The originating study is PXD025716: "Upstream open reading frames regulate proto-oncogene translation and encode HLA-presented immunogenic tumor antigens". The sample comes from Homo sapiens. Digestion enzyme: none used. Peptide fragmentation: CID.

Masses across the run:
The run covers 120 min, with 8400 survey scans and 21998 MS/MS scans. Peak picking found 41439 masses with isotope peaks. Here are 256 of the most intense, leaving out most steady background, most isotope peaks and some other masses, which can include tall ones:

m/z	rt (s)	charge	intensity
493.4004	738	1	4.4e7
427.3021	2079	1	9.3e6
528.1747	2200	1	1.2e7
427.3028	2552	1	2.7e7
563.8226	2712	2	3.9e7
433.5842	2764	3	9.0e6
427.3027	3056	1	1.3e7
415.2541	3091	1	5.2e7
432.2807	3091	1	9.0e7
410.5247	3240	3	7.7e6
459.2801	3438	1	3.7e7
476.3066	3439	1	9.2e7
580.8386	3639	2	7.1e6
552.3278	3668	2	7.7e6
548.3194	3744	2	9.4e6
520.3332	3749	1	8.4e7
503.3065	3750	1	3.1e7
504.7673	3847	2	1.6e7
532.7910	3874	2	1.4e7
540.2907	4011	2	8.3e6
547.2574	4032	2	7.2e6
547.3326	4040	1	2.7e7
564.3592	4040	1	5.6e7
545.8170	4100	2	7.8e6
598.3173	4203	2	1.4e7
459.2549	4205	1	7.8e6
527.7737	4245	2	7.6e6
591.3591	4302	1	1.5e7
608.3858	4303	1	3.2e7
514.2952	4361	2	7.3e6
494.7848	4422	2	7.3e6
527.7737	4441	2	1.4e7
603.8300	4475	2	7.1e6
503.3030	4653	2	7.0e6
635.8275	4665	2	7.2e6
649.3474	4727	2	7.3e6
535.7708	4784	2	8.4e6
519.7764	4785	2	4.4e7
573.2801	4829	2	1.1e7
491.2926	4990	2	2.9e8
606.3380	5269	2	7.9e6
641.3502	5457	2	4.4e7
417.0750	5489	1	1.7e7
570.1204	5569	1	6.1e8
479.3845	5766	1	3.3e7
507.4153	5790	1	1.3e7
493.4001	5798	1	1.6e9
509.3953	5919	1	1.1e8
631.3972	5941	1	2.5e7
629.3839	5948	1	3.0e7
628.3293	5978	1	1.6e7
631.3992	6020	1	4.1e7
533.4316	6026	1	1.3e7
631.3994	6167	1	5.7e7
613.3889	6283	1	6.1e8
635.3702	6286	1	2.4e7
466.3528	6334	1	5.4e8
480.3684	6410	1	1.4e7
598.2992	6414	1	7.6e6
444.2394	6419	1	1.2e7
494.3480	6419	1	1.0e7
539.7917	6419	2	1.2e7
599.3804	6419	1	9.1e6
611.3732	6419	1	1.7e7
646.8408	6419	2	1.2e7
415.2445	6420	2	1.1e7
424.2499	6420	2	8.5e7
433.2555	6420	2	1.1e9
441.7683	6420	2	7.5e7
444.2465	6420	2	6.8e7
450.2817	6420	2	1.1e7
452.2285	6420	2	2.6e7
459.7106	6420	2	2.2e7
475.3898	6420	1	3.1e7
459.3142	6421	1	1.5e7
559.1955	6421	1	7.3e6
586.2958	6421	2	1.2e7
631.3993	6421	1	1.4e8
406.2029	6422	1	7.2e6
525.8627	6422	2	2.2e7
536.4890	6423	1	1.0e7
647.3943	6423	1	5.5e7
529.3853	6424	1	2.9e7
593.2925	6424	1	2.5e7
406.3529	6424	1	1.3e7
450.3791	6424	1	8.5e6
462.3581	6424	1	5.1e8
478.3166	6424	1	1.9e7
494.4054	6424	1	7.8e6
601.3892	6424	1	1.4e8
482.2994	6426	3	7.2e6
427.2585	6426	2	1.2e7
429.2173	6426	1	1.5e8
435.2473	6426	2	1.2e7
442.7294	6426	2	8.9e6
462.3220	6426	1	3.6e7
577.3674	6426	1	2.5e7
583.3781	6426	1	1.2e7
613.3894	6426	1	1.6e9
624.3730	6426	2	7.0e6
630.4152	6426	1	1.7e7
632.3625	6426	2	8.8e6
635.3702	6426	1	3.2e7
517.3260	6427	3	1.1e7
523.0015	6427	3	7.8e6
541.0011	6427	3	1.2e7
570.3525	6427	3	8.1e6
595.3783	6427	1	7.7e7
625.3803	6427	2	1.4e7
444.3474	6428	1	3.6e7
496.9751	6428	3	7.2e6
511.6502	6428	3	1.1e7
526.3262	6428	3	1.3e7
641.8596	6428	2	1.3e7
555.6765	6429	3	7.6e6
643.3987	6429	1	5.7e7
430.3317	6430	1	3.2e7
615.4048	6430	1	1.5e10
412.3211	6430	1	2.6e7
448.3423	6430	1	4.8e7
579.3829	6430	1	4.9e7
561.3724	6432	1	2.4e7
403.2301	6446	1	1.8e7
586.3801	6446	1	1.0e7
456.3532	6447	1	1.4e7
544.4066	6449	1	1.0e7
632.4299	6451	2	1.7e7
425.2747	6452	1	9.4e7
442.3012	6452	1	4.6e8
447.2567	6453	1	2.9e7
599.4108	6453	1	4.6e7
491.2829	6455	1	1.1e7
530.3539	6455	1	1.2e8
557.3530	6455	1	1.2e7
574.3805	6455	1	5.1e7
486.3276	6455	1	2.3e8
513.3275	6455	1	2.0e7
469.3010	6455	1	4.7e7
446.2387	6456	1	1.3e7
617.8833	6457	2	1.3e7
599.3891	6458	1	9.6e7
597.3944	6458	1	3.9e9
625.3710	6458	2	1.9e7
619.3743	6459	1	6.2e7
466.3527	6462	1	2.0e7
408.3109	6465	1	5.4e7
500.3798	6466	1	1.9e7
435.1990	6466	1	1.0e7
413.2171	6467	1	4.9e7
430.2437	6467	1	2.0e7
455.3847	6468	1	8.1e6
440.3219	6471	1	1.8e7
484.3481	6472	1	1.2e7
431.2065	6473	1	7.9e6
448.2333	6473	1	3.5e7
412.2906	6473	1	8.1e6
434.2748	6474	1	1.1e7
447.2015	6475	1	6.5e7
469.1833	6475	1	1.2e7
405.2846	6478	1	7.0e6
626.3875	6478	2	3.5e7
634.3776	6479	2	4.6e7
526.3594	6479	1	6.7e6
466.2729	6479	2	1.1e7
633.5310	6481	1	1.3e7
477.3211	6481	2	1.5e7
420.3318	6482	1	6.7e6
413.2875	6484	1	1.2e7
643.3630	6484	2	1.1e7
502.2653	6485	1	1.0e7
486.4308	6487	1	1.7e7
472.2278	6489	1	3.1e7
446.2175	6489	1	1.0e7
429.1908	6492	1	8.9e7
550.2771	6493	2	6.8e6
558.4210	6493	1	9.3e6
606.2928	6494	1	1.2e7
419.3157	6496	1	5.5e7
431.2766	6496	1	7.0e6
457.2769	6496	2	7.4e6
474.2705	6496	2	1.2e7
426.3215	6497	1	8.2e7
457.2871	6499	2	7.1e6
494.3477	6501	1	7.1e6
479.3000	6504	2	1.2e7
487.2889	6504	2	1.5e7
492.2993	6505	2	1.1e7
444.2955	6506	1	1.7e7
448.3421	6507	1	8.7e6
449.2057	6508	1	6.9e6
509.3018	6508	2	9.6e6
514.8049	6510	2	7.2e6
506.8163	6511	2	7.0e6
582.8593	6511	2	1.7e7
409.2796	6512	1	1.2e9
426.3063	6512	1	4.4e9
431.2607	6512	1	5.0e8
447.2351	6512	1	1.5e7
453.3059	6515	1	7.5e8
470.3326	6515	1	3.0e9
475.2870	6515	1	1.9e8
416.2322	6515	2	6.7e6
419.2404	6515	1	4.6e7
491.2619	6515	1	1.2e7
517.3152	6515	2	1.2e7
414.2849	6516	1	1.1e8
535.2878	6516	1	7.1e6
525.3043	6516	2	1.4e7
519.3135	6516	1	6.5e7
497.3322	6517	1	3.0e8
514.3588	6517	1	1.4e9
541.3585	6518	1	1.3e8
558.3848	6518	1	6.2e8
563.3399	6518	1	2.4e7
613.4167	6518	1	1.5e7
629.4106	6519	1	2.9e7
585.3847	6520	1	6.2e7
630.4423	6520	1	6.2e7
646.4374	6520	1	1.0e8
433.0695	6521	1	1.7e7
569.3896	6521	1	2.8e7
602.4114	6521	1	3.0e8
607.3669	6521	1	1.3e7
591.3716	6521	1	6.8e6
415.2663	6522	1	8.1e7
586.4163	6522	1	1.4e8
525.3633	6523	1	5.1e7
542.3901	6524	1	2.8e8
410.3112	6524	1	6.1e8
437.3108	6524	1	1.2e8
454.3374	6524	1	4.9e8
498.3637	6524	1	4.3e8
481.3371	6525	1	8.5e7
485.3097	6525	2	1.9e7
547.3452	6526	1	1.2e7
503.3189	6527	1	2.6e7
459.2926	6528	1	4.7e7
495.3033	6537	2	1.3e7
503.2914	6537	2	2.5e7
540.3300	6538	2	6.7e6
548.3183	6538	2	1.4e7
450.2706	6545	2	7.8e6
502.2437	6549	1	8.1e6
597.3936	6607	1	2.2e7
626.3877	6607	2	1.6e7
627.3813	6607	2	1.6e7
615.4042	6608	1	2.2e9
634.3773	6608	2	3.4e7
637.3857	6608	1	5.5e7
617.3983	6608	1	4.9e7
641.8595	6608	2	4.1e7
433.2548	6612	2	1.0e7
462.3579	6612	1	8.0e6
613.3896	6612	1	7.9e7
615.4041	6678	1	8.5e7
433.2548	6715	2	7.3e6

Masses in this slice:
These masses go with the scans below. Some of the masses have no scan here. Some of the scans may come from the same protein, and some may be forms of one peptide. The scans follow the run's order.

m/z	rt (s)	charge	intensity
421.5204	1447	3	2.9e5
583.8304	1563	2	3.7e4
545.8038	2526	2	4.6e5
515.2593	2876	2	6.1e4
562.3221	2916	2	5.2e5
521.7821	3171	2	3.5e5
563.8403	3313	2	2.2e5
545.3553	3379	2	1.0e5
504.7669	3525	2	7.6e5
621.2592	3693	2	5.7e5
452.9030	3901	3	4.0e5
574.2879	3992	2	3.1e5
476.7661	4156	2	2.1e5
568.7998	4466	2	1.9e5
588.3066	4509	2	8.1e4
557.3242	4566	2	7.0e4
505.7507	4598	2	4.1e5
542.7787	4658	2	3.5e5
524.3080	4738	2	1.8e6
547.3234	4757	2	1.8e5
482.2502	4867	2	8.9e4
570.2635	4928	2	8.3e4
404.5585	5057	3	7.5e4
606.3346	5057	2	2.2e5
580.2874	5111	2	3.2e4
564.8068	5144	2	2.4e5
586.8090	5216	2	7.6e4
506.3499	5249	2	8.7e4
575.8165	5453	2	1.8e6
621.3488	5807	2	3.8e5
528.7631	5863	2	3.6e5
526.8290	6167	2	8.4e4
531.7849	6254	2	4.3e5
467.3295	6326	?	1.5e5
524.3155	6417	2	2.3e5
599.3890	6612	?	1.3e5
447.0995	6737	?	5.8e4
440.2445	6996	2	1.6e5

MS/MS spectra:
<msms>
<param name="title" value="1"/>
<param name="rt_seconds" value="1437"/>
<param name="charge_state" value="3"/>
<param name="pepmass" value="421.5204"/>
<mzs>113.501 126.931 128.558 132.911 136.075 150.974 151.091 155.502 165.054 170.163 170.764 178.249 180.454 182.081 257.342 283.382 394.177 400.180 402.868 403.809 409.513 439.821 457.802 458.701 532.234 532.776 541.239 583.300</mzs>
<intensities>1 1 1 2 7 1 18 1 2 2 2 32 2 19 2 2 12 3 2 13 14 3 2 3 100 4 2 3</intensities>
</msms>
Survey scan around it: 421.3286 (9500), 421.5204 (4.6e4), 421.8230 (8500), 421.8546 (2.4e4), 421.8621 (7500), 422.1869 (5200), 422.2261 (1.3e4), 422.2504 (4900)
Proposed peptide: no peptide assigned

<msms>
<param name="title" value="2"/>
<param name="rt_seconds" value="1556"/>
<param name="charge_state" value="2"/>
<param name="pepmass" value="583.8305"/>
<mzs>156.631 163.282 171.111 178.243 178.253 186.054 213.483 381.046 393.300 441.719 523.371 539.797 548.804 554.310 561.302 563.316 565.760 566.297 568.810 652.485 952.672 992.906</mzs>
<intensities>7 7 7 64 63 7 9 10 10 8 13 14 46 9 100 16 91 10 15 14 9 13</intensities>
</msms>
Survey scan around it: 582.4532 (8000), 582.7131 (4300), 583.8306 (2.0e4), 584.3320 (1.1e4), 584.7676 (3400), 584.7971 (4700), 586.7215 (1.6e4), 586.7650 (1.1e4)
Proposed peptide: unidentified

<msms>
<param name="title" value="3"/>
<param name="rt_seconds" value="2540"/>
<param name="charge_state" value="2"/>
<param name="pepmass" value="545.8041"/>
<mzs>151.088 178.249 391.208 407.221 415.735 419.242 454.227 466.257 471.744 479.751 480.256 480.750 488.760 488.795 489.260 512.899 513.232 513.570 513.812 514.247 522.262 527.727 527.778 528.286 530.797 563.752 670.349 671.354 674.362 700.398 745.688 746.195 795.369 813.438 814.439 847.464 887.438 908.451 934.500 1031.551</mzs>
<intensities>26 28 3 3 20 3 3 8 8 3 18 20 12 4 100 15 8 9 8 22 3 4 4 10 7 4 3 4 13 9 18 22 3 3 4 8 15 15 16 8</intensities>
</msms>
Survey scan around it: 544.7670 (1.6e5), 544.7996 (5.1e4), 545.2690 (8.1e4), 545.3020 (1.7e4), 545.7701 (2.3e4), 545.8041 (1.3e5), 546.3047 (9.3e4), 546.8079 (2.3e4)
Proposed peptide: RSFPSVREL, probability 99%
Matched peaks:
b3: 391.208
b7-NH3++: 407.221
b7++: 415.735
b8-NH3++: 471.744
b8++: 480.256
b6: 674.362
y6: 700.398
b7-NH3: 813.438
y7: 847.464
y8: 934.500

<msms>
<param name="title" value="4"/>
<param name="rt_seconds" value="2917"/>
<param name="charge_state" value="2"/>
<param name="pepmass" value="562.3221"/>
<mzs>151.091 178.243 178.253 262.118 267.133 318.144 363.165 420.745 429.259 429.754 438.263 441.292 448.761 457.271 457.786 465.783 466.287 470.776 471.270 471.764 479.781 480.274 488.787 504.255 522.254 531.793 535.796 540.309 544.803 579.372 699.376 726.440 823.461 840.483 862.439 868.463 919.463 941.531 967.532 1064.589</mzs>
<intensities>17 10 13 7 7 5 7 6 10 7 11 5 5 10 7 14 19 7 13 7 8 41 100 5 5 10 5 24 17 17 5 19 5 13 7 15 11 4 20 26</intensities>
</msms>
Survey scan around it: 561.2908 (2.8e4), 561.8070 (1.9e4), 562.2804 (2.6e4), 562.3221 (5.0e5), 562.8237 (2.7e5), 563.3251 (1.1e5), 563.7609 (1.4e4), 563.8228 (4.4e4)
Proposed peptide: RVARIFNTF, probability 99%
Matched peaks:
y2: 267.133
y3-H2O: 363.165
b7-NH3++: 420.745
b7++: 429.259
b4-NH3: 466.287
b8-H2O++: 470.776
b8-NH3++: 471.270
b8++: 479.781
b5-NH3: 579.372
b6-NH3: 726.440
b7-NH3: 840.483
y7: 868.463
b8-NH3: 941.531
y8: 967.532

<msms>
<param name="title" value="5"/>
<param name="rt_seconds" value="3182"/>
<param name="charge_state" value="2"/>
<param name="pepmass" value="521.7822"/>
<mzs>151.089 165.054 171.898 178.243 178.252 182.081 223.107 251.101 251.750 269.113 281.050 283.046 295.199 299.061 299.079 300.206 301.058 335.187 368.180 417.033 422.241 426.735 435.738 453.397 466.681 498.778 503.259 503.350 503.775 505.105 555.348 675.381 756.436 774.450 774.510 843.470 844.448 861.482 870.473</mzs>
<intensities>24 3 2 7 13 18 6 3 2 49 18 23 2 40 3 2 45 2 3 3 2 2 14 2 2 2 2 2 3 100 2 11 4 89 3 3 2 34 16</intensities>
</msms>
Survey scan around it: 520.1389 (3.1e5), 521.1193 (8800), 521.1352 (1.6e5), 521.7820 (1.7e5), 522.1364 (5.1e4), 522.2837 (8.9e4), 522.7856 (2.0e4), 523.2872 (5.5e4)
Proposed peptide: ATFNKLVSY, probability 99%
Matched peaks:
y1: 182.081
y2-H2O: 251.101
y2: 269.113
y3: 368.180
b8-H2O++: 422.241
y7-H2O++: 426.735
y7++: 435.738
b6: 675.381
b7-H2O: 756.436
b7: 774.450
b8-H2O: 843.470
b8-NH3: 844.448
b8: 861.482
y7: 870.473

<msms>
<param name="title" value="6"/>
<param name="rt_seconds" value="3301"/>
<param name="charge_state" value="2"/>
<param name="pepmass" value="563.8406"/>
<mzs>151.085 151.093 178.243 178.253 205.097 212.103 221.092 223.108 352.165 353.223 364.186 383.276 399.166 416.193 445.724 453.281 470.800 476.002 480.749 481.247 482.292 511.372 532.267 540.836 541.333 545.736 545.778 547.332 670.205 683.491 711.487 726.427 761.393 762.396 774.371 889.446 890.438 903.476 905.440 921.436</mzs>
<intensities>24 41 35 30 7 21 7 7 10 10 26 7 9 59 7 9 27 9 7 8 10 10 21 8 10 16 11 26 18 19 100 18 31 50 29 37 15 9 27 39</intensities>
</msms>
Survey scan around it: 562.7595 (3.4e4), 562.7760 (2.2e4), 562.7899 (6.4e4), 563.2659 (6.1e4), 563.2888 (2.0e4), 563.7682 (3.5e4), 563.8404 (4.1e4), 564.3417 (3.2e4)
Proposed peptide: RLLKSLPNW, probability 99%
Matched peaks:
y1: 205.097
b3: 383.276
y3-NH3: 399.166
y3: 416.193
b8-NH3++: 453.281
b4: 511.372
a6: 683.491
b6: 711.487

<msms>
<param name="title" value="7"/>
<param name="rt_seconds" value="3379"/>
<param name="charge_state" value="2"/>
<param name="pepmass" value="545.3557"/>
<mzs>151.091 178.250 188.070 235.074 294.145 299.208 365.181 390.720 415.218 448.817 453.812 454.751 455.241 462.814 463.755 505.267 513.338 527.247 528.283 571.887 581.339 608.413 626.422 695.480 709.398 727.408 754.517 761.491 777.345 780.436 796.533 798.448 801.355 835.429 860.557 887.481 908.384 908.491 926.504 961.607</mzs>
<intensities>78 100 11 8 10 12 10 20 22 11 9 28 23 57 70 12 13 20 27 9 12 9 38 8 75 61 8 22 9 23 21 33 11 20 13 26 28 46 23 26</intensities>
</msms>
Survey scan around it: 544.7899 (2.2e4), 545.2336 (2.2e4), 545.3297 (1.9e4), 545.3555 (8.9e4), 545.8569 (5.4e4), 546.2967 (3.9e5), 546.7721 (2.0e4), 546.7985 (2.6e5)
Proposed peptide: KTVALIKAVF, probability 99%
Matched peaks:
b9-H2O++: 453.812
b9++: 462.814
b5: 513.338
b6-H2O: 608.413
b6: 626.422
b7: 754.517
y7: 761.491
y8: 860.557
y9: 961.607
Probable second peptide in the scan: ESLRIQAQF, 2+, precursor 546.30. Ions: y2 294.145, y3 365.181, b6 727.408, b7 798.448, b8 926.504

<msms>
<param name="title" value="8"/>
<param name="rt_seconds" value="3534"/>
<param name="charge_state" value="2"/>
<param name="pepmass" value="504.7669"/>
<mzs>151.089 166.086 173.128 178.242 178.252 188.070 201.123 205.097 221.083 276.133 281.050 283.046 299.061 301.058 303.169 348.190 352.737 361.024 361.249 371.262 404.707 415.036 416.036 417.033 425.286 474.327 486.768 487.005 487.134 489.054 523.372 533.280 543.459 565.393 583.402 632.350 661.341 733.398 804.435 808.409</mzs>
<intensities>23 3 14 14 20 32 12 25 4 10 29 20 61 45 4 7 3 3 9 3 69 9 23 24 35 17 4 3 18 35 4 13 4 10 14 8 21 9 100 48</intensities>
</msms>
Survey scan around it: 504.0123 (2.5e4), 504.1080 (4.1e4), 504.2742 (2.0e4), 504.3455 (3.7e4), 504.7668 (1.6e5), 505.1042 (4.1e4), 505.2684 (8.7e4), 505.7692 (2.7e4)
Proposed peptide: SLFQRTAW, probability 99%
Matched peaks:
a2: 173.128
b2: 201.123
y1: 205.097
y2: 276.133
b3: 348.190
y6++: 404.707
y4: 533.280
b5: 632.350
y5: 661.341
b6: 733.398
b7: 804.435
y6: 808.409

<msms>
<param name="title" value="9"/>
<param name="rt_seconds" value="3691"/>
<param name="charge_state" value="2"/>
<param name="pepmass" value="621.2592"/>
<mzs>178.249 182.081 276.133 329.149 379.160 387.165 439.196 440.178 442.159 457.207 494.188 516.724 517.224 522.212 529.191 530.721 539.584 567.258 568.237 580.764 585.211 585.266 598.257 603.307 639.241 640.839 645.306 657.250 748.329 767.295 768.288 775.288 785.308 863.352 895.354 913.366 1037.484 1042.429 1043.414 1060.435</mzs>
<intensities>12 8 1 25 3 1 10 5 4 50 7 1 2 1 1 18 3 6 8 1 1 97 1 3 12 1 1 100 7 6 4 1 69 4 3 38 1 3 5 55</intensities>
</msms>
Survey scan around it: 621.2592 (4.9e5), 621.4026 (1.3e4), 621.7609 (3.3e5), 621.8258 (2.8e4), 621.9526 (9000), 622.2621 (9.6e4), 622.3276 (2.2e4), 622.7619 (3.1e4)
Proposed peptide: YSQDYQQFY, probability 99%
Matched peaks:
y1: 182.081
int QF: 276.133
y2: 329.149
b3: 379.160
y3-H2O: 439.196
y3-NH3: 440.178
y3: 457.207
b4: 494.188
y4-H2O: 567.258
y4-NH3: 568.237
y4: 585.266
b5-H2O: 639.241
b5: 657.250
y5: 748.329
b6-H2O: 767.295
b6-NH3: 768.288
b6: 785.308
y6: 863.352
b7-H2O: 895.354
b7: 913.366
b8-H2O: 1042.429
b8-NH3: 1043.414
b8: 1060.435

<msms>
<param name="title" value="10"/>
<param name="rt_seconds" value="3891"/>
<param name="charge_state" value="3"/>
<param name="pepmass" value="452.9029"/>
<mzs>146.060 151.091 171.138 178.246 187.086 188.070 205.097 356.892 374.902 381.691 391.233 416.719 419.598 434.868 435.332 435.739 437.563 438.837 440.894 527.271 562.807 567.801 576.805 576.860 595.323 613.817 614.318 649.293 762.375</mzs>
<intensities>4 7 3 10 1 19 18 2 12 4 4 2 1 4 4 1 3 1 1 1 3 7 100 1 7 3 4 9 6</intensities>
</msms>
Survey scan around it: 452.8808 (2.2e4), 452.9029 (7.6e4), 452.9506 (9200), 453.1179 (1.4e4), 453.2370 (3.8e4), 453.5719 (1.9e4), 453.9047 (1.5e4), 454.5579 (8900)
Proposed peptide: RVYDDLKYVW, probability 90%
Matched peaks:
y1-H2O: 187.086
y1: 205.097
b6++: 381.691
int KYV: 391.233
b8++: 527.271
b9-H2O++: 567.801
b9++: 576.805
y4: 595.323
b5: 649.293
b6: 762.375

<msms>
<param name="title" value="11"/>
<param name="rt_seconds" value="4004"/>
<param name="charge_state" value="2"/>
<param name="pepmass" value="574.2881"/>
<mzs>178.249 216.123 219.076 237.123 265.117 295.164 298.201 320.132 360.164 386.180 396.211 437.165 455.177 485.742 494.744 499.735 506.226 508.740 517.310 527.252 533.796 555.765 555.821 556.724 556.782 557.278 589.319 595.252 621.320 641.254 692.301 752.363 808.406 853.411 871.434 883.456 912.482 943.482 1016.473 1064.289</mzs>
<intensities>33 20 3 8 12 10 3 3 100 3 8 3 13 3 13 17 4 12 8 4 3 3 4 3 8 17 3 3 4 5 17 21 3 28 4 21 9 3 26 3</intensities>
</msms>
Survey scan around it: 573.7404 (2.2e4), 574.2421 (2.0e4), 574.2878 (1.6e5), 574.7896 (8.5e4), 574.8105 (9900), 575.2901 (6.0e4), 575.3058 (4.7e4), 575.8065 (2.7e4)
Proposed peptide: YTDKIMTYL, probability 99%
Matched peaks:
a2: 237.123
b2: 265.117
y2: 295.164
y3: 396.211
b8-H2O++: 499.735
b8++: 508.740
y4: 527.252
b5: 621.320
b6: 752.363
b7: 853.411
y7: 883.456
b8: 1016.473

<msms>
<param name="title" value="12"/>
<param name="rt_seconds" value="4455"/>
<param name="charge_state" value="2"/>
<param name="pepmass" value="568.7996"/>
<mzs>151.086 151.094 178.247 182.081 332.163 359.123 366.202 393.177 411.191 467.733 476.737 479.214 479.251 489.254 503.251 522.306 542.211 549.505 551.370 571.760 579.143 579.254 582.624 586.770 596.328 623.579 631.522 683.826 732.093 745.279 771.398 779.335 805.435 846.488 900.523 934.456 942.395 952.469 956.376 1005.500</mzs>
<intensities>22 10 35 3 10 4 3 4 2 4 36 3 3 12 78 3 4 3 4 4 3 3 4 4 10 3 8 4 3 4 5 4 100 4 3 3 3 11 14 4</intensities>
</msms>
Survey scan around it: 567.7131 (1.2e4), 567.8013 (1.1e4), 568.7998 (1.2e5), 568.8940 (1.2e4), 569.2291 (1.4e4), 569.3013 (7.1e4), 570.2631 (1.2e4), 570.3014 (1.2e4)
Proposed peptide: ALM[+15.9949]PWRYAL, probability 99%
Matched peaks:
b3: 332.163
y3: 366.202
b7++: 467.733
y7++: 476.737
b8++: 503.251
y4: 522.306
b6: 771.398
y6: 805.435
b7: 934.456
y7: 952.469
b8: 1005.500

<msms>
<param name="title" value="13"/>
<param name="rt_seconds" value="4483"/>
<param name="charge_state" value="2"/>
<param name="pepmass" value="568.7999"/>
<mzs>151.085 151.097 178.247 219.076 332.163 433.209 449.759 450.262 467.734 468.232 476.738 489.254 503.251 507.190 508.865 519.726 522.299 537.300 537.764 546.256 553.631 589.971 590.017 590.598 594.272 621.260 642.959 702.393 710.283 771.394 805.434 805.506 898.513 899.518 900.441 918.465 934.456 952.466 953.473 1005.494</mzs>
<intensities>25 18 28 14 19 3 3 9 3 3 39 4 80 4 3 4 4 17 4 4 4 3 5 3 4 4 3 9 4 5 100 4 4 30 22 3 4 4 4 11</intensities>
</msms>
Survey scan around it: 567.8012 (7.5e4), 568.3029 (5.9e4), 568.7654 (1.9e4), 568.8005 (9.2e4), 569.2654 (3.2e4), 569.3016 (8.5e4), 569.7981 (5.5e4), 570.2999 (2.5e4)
Same precursor as scan 12 and at about the same time. The peaks in common include that scan's b7, b7++, b8, b8++, y4, y6, y7 and y7++.
Proposed peptide: ALM[+15.9949]PWRYAL, probability 99%
Matched peaks:
b3: 332.163
b7++: 467.734
b7++ isotope: 468.232
y7++: 476.738
b8++: 503.251
y4: 522.299
b6: 771.394
y6: 805.434
b7: 934.456
y7: 952.466
y7 isotope: 953.473
b8: 1005.494

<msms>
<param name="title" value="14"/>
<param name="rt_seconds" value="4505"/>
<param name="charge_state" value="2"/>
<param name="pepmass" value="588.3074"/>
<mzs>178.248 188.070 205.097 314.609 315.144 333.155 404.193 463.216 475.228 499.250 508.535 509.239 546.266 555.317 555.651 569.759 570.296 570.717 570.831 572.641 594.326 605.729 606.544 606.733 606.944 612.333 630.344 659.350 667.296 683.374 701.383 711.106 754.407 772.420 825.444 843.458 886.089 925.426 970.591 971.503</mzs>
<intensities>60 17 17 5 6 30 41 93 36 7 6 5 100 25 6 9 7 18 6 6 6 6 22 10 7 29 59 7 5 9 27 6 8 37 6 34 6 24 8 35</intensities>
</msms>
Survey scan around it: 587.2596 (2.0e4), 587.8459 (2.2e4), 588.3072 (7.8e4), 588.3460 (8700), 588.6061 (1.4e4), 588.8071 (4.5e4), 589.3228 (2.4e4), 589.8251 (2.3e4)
Proposed peptide: SVASTAIAAAQW, probability 99%
Matched peaks:
y1: 205.097
y2-H2O: 315.144
y2: 333.155
y3: 404.193
y4: 475.228
b6-H2O: 499.250
y5: 546.266
b7-H2O: 612.333
b7: 630.344
y6: 659.350
b8-H2O: 683.374
b8: 701.383
b9-H2O: 754.407
b9: 772.420
b10-H2O: 825.444
b10: 843.458

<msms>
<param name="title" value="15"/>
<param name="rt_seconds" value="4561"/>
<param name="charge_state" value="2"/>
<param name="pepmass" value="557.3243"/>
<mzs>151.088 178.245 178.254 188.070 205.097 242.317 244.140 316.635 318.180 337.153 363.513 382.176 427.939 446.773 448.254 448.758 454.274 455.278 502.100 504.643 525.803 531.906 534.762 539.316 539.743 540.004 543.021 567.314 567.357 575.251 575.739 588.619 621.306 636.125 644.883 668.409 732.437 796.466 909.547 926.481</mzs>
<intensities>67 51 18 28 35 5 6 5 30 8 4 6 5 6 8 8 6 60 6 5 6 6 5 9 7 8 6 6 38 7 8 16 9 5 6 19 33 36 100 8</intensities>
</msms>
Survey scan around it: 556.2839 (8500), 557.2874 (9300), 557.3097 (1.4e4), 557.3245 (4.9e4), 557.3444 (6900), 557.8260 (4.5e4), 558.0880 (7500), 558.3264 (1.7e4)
Proposed peptide: RSPLLTQLW, probability 99%
Matched peaks:
y1: 205.097
b2: 244.140
y2: 318.180
b4: 454.274
b8++: 455.278
b5: 567.357
b6: 668.409
b7: 796.466
b8: 909.547

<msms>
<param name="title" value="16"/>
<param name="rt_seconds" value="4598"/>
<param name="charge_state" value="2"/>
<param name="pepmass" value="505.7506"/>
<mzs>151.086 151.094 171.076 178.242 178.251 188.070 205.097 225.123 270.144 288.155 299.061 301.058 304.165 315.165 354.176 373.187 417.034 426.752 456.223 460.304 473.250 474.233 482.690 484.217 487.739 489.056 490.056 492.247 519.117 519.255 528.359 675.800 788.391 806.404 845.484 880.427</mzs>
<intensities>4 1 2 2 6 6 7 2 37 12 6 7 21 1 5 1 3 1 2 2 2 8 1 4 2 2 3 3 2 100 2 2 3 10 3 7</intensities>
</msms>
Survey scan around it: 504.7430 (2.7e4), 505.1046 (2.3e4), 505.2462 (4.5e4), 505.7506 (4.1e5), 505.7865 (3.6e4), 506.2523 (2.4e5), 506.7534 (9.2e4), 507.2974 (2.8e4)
Proposed peptide: SVQGFSTVW, probability 99%
Matched peaks:
y1: 205.097
int STV-H2O: 270.144
int STV: 288.155
y2: 304.165
b3: 315.165
b4-H2O: 354.176
y4-H2O: 474.233
y4: 492.247
b5: 519.255
b8-H2O: 788.391
b8: 806.404

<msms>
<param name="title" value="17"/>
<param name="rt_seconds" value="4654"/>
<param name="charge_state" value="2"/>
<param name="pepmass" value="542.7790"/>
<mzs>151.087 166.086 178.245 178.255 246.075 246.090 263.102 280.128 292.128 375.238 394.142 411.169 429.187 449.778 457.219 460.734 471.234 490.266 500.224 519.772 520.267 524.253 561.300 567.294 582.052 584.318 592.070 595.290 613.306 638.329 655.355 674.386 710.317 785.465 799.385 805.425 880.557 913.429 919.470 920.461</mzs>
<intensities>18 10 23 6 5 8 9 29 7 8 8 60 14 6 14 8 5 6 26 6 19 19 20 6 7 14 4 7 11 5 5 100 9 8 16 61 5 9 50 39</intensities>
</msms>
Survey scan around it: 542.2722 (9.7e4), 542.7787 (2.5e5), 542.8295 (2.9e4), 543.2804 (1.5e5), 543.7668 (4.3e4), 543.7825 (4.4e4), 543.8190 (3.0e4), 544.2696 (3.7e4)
Proposed peptide: KVFDAIMNF, probability 99%
Matched peaks:
y1: 166.086
int MN: 246.090
y2-NH3: 263.102
y2: 280.128
b3: 375.238
y3-NH3: 394.142
y3: 411.169
b4: 490.266
y4: 524.253
b5: 561.300
y5: 595.290
b6: 674.386
y6: 710.317
b7: 805.425
b8: 919.470
Probable second peptide in the scan: GLNWLAHSW, 2+, precursor 542.27. Ions: y2 292.128, y3 429.187, b4 471.234, y4 500.224, b5 584.318, y5 613.306, b6 655.355, y6 799.385, y7 913.429

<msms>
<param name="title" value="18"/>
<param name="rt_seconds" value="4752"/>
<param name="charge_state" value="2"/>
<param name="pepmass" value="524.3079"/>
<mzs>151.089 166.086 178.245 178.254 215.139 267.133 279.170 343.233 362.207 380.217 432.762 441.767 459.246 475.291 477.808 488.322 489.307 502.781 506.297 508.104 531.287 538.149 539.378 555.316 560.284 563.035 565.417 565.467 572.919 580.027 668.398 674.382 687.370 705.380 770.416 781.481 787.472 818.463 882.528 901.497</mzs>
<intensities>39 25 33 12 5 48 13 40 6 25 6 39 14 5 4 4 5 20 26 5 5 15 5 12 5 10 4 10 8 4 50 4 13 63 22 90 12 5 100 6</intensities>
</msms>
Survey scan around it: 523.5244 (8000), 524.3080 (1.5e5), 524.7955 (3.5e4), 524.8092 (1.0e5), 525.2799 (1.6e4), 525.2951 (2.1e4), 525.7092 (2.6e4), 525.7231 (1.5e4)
Proposed peptide: KTLPDILTF, probability 99%
Matched peaks:
y1: 166.086
int TL: 215.139
y2: 267.133
b3: 343.233
y3-H2O: 362.207
y3: 380.217
b8-H2O++: 432.762
b8++: 441.767
y4-H2O: 475.291
b5: 555.316
b6: 668.398
y6-H2O: 687.370
y6: 705.380
b7: 781.481
y7: 818.463
b8: 882.528
y8-H2O: 901.497

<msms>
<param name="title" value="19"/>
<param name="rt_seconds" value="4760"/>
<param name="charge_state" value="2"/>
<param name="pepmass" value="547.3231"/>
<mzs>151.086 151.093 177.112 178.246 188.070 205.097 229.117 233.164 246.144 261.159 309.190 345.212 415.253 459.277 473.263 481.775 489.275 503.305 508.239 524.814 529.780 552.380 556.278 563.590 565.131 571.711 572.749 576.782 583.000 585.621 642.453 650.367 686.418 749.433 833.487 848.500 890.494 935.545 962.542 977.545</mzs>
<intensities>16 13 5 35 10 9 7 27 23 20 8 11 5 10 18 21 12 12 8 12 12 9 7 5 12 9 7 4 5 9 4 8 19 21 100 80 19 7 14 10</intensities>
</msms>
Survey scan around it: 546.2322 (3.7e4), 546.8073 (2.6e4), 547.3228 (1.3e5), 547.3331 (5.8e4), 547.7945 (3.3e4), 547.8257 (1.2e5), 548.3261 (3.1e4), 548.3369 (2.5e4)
Proposed peptide: FLFNKVVNL, probability 99%
Matched peaks:
y2-NH3: 229.117
a2: 233.164
y2: 246.144
b2: 261.159
y3: 345.212
b8-NH3++: 473.263
b8++: 481.775
b5: 650.367
y6: 686.418
b6: 749.433
y7: 833.487
b7: 848.500
b8: 962.542

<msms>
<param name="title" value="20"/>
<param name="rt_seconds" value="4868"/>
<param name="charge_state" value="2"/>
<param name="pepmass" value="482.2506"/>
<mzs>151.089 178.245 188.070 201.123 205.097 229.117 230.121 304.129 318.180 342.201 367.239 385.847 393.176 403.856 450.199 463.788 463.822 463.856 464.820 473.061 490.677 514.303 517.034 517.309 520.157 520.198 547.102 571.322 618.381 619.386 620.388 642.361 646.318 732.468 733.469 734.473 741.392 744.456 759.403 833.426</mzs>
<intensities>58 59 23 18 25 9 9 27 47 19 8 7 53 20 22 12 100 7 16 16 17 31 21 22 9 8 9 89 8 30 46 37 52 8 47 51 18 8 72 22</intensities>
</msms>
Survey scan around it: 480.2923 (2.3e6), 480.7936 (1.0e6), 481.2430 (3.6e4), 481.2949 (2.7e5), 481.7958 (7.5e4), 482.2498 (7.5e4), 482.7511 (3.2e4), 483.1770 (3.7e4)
Proposed peptide: GTYAGPVLW, probability 99%
Matched peaks:
y1: 205.097
b3-H2O: 304.129
y2: 318.180
b4: 393.176
b5: 450.199
y4: 514.303
y5: 571.322
y6: 642.361
b7: 646.318
b8-H2O: 741.392
b8: 759.403

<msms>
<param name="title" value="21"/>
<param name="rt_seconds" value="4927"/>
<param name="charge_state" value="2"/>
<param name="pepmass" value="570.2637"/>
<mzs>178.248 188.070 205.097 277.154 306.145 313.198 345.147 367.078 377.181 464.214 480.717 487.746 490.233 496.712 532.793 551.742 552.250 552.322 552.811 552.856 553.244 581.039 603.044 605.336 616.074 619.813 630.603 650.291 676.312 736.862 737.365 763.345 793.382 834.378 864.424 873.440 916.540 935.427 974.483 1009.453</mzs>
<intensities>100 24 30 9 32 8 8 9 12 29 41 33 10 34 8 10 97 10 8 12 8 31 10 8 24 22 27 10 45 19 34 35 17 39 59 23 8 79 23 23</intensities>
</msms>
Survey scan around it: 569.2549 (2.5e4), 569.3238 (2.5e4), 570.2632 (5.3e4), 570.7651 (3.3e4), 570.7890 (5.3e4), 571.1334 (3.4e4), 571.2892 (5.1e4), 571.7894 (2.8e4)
Proposed peptide: QTLM[+15.9949]WSATW, probability 99%
Matched peaks:
y1: 205.097
y2: 306.145
y3: 377.181
y4: 464.214
b4: 490.233
y5: 650.291
b5: 676.312
b6: 763.345
b7: 834.378
b8: 935.427

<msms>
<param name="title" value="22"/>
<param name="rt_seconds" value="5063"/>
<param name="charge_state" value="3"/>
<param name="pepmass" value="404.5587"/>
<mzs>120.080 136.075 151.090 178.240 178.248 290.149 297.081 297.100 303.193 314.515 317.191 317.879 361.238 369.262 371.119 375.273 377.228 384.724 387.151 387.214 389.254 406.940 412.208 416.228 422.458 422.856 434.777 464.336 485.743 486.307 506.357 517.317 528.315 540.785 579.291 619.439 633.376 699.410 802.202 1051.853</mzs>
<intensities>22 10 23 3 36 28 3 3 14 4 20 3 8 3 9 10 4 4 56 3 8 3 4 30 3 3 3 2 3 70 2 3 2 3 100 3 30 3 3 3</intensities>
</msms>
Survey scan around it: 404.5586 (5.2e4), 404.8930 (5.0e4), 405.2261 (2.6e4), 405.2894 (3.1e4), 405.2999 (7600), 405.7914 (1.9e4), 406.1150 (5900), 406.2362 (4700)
Proposed peptide: KLFPFYFHI, probability 99%
Matched peaks:
imm. F: 120.080
imm. Y: 136.075
y4++: 290.149
b5++: 317.191
b3: 389.254
y6++: 412.208
y3: 416.228
y7++: 485.743
b4: 486.307
b8++: 540.785
y4: 579.291
b5: 633.376

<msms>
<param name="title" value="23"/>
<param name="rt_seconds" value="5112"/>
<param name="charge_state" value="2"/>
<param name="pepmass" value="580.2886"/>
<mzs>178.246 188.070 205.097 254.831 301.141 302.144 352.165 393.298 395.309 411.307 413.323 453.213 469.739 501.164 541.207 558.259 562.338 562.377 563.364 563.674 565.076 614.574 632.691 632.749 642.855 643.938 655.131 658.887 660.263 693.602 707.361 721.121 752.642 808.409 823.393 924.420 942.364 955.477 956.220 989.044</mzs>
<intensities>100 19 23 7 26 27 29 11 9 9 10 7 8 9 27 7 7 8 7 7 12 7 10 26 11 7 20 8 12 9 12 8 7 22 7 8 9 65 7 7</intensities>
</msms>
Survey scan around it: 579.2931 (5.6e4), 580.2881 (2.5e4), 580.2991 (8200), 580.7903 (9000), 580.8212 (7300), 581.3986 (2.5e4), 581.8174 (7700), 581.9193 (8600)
Proposed peptide: HAWAQLTFW, probability 90%
Matched peaks:
y1: 205.097
y2: 352.165
y3: 453.213
b6: 707.361
b7: 808.409
b8: 955.477

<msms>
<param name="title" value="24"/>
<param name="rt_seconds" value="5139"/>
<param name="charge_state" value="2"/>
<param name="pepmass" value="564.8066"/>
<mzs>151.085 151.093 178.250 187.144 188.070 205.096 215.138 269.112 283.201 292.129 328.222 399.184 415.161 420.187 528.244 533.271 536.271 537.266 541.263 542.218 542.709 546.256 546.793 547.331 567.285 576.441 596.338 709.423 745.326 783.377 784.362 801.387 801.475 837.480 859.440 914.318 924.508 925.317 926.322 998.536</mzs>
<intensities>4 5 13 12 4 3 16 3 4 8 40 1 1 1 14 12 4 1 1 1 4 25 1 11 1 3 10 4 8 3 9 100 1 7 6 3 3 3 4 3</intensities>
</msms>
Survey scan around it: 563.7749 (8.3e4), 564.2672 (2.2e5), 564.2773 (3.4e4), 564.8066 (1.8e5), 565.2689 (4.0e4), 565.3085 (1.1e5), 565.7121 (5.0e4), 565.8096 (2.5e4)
Proposed peptide: TILPGNLQSW, probability 99%
Matched peaks:
a2: 187.144
y1: 205.096
b2: 215.138
y2: 292.129
b3: 328.222
y3: 420.187
y4: 533.271
b6: 596.338
b7: 709.423
y7-H2O: 783.377
y7-NH3: 784.362
y7: 801.387
b8: 837.480
b9: 924.508

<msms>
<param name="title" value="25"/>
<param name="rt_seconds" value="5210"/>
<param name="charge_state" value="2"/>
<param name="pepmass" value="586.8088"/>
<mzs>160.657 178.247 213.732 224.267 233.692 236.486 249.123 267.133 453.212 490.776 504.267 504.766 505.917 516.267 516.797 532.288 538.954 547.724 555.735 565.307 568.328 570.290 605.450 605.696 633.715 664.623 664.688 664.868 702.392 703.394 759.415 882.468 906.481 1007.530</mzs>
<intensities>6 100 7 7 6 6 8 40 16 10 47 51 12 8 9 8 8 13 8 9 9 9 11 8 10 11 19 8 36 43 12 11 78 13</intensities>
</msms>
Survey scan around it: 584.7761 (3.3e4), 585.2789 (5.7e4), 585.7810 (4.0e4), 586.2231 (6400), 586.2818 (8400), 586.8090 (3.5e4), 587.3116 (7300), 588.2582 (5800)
Proposed peptide: RIFDAVGFTF, probability 99%
Matched peaks:
y2-H2O: 249.123
y2: 267.133
y4-H2O: 453.212
b9++: 504.267
b9++ isotope: 504.766
b4: 532.288
y5: 570.290
b6: 702.392
b7: 759.415
b8: 906.481
b9: 1007.530

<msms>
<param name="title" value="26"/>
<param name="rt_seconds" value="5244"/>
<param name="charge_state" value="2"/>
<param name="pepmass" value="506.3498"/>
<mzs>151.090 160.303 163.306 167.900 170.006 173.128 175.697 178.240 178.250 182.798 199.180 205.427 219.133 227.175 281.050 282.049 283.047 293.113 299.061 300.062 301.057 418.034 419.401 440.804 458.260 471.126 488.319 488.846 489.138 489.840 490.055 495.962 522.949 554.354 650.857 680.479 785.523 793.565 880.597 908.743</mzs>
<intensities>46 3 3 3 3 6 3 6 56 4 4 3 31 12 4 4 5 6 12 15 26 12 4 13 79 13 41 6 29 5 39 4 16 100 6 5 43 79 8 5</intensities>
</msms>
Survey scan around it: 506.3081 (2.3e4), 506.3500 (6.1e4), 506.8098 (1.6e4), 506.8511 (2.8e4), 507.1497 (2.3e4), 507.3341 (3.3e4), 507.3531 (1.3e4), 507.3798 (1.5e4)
Proposed peptide: ILRAILLSL, probability 98%
Matched peaks:
a2: 199.180
y2: 219.133
b2: 227.175
b8++: 440.804
b6: 680.479
y7: 785.523
b7: 793.565
b8: 880.597

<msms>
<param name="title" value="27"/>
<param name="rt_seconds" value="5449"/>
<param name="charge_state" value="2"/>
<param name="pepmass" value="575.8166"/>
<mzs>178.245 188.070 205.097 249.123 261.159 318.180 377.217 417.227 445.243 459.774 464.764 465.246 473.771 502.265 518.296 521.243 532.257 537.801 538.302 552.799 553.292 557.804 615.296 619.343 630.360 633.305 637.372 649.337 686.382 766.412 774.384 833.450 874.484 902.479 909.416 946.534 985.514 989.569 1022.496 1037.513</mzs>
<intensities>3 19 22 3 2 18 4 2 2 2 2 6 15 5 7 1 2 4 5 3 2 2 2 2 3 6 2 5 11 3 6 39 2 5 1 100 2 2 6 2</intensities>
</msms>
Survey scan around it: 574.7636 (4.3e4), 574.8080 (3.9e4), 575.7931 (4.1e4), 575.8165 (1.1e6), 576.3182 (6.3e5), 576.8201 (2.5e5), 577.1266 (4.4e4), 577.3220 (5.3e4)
Proposed peptide: RLTDSLFLW, probability 85%
Matched peaks:
y1: 205.097
int LF: 261.159
y2: 318.180
b7++: 417.227
b8-H2O++: 464.764
y3: 465.246
b8++: 473.771
b6: 686.382
b7: 833.450
b8: 946.534

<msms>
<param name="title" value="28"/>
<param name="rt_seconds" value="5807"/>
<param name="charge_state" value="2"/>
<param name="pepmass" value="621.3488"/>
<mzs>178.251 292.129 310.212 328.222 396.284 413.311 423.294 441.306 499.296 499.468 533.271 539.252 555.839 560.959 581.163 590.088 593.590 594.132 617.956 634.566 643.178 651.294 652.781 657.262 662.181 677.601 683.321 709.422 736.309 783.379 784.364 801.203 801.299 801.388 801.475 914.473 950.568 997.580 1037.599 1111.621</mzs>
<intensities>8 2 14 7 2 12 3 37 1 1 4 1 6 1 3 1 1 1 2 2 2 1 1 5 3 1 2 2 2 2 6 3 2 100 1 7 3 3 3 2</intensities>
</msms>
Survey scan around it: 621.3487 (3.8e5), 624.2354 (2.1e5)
Compared with scan 24, this peptide measures about 113.08 Da heavier. Recurring here: scan 24's y2, y4 and y7. Shifted by that mass: that scan's b2 to 328.222 (b3 here), b3 to 441.306 (b4 here), b6 to 709.422 (b7 here), b8 to 950.568 (b9 here), b9 to 1037.599 (b10 here).
Proposed peptide: LTILPGNLQSW, probability 99%
Matched peaks:
y2: 292.129
b3-H2O: 310.212
b3: 328.222
a4: 413.311
b4-H2O: 423.294
b4: 441.306
y4: 533.271
b7: 709.422
y7-H2O: 783.379
y7-NH3: 784.364
y7: 801.388
y8: 914.473
b9: 950.568
b10: 1037.599

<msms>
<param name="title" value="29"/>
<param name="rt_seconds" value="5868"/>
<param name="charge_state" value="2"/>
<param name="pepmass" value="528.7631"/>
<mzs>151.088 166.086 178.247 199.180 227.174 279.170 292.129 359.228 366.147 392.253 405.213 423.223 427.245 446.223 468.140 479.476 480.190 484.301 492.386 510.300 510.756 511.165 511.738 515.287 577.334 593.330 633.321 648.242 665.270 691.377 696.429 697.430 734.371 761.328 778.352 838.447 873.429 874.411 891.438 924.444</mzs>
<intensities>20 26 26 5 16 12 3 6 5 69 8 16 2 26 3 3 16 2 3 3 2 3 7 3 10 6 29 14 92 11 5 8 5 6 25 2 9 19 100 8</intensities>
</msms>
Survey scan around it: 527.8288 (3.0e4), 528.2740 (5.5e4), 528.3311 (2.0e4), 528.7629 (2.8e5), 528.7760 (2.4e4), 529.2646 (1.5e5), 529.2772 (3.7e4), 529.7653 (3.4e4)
Proposed peptide: SMFNGQLLF, probability 99%
Matched peaks:
y1: 166.086
int LL-CO: 199.180
int LL: 227.174
y2: 279.170
b3: 366.147
y3: 392.253
b4: 480.190
y5: 577.334
b6-NH3: 648.242
b6: 665.270
y6: 691.377
b7-NH3: 761.328
b7: 778.352
y7: 838.447
b8-H2O: 873.429
b8-NH3: 874.411
b8: 891.438

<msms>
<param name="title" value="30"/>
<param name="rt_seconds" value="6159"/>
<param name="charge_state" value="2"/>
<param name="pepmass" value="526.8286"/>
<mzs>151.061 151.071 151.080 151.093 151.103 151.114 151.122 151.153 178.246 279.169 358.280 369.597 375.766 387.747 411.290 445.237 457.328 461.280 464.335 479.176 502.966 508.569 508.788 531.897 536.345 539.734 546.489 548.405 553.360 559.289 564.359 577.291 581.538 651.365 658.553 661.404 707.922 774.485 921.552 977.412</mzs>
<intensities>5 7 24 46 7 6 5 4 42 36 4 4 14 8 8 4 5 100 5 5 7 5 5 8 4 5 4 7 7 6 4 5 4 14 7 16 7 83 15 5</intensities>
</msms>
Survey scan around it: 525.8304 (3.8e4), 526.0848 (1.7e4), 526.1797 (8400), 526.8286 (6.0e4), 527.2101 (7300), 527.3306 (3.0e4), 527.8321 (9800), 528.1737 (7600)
Proposed peptide: HSLPLLLFI, probability 55% / HILVTPLFL, probability 10%
Matched peaks (first sequence):
y2: 279.169
b7++: 387.747
b8++: 461.280
b6: 661.404
b7: 774.485
b8: 921.552

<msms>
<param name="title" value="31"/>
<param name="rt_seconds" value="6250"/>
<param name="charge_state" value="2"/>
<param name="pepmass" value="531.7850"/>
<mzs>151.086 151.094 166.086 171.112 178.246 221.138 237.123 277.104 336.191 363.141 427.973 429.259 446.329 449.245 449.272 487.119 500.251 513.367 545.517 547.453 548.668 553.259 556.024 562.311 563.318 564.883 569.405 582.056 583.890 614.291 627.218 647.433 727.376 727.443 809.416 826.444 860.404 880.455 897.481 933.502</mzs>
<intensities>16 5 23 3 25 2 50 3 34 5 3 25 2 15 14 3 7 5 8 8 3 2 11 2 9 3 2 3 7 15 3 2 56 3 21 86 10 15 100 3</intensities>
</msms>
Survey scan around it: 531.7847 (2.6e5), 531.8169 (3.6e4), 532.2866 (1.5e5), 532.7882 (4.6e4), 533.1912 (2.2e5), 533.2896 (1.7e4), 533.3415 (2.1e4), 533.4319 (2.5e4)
Proposed peptide: ALWENIVAF, probability 98%
Matched peaks:
y1: 166.086
int VA: 171.112
y2: 237.123
y3: 336.191
y4: 449.272
b4: 500.251
y5: 563.318
b5: 614.291
b6: 727.376
b7-NH3: 809.416
b7: 826.444
b8-NH3: 880.455
b8: 897.481

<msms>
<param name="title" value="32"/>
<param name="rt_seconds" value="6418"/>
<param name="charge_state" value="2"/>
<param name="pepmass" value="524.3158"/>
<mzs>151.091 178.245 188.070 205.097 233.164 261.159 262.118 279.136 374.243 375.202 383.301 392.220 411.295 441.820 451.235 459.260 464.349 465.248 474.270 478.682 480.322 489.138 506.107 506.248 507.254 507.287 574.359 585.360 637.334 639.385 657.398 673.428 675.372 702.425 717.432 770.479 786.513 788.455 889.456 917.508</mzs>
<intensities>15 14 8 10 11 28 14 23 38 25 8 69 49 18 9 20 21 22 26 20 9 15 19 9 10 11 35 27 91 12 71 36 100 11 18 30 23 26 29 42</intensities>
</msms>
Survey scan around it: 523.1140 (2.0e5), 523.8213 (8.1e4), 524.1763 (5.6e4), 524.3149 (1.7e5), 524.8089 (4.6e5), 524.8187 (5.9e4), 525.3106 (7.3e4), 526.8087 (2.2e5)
Proposed peptide: VVLVYVIGW, probability 65% / LILAYVIGW, probability 30%
Matched peaks (first sequence):
y1: 205.097
y2: 262.118
y3: 375.202
a4: 383.301
b4: 411.295
y4: 474.270
b5: 574.359
y5: 637.334
b6: 673.428
b7: 786.513

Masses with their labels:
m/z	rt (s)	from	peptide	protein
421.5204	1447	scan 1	not assigned	-
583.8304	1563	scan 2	not assigned	-
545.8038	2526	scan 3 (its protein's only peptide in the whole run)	RSFPSVREL	TYK2 (rests on one peptide)
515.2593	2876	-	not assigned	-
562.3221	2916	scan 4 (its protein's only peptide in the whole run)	RVARIFNTF	UXS1 (rests on one peptide)
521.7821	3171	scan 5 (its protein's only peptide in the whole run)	ATFNKLVSY	DNMT3B (rests on one peptide)
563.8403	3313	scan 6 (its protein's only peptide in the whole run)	RLLKSLPNW	EXOC4 (rests on one peptide)
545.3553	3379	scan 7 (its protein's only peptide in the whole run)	KTVALIKAVF	GIMAP7 (rests on one peptide)
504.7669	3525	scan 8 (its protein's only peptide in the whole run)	SLFQRTAW	EIF2S1 (rests on one peptide)
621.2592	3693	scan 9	YSQDYQQFY	RBM5
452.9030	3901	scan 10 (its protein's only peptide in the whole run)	RVYDDLKYVW	RENBP (rests on one peptide)
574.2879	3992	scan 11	YTDKIMTYL	NT5C2
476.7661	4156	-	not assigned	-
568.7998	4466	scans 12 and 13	ALM[+15.9949]PWRYAL	TMC6
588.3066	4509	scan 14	SVASTAIAAAQW	RBM5 (or a close relative)
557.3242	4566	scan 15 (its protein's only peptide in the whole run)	RSPLLTQLW	BSPRY (rests on one peptide)
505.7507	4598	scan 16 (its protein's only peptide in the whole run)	SVQGFSTVW	SPART (rests on one peptide)
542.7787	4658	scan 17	KVFDAIMNF	EEF2
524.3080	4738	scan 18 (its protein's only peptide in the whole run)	KTLPDILTF	TDG (rests on one peptide)
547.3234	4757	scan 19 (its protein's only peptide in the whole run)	FLFNKVVNL	YPEL5 (rests on one peptide)
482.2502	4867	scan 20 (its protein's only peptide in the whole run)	GTYAGPVLW	PIGG (rests on one peptide)
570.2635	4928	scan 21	QTLM[+15.9949]WSATW	DDX17 (or a close relative)
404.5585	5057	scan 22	KLFPFYFHI	TMEM205
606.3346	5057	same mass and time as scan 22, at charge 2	KLFPFYFHI	TMEM205
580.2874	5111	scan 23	HAWAQLTFW	TMEM205
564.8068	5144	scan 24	TILPGNLQSW	ZKSCAN3 (or a close relative)
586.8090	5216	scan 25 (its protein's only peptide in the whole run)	RIFDAVGFTF	NCDN (rests on one peptide)
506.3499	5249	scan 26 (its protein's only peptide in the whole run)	ILRAILLSL	CLVS1 (or a close relative) (rests on one peptide)
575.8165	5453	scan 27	RLTDSLFLW	PSMG4
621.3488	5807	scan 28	LTILPGNLQSW	ZKSCAN3 (or a close relative)
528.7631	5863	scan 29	SMFNGQLLF	HNRNPM
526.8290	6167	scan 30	HSLPLLLFI (uncertain)	-
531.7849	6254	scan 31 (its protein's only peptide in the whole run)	ALWENIVAF	CAPN15 (rests on one peptide)
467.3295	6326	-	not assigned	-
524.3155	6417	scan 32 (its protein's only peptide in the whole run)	VVLVYVIGW (uncertain)	P2RX1, if the peptide is right (rests on one peptide)
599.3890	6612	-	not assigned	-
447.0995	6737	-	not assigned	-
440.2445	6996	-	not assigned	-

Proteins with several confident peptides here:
- Scans 9 and 14: 2 peptides of RNA-binding protein 5 (RBM5, P52756). These scans cover residues 332-343 and 374-382 of its 815 residues. 1 of the peptides could also come from a close relative.
- Scans 22 and 23: 2 peptides of Transmembrane protein 205 (TMEM205, Q6UW68). These scans cover residues 52-60 and 76-84 of its 189 residues.
- Scans 24 and 28: 2 peptides of Zinc finger protein with KRAB and SCAN domains 3 (ZKSCAN3, Q9BRR0). These scans cover residues 95-105 of its 538 residues. Each could also come from a close relative.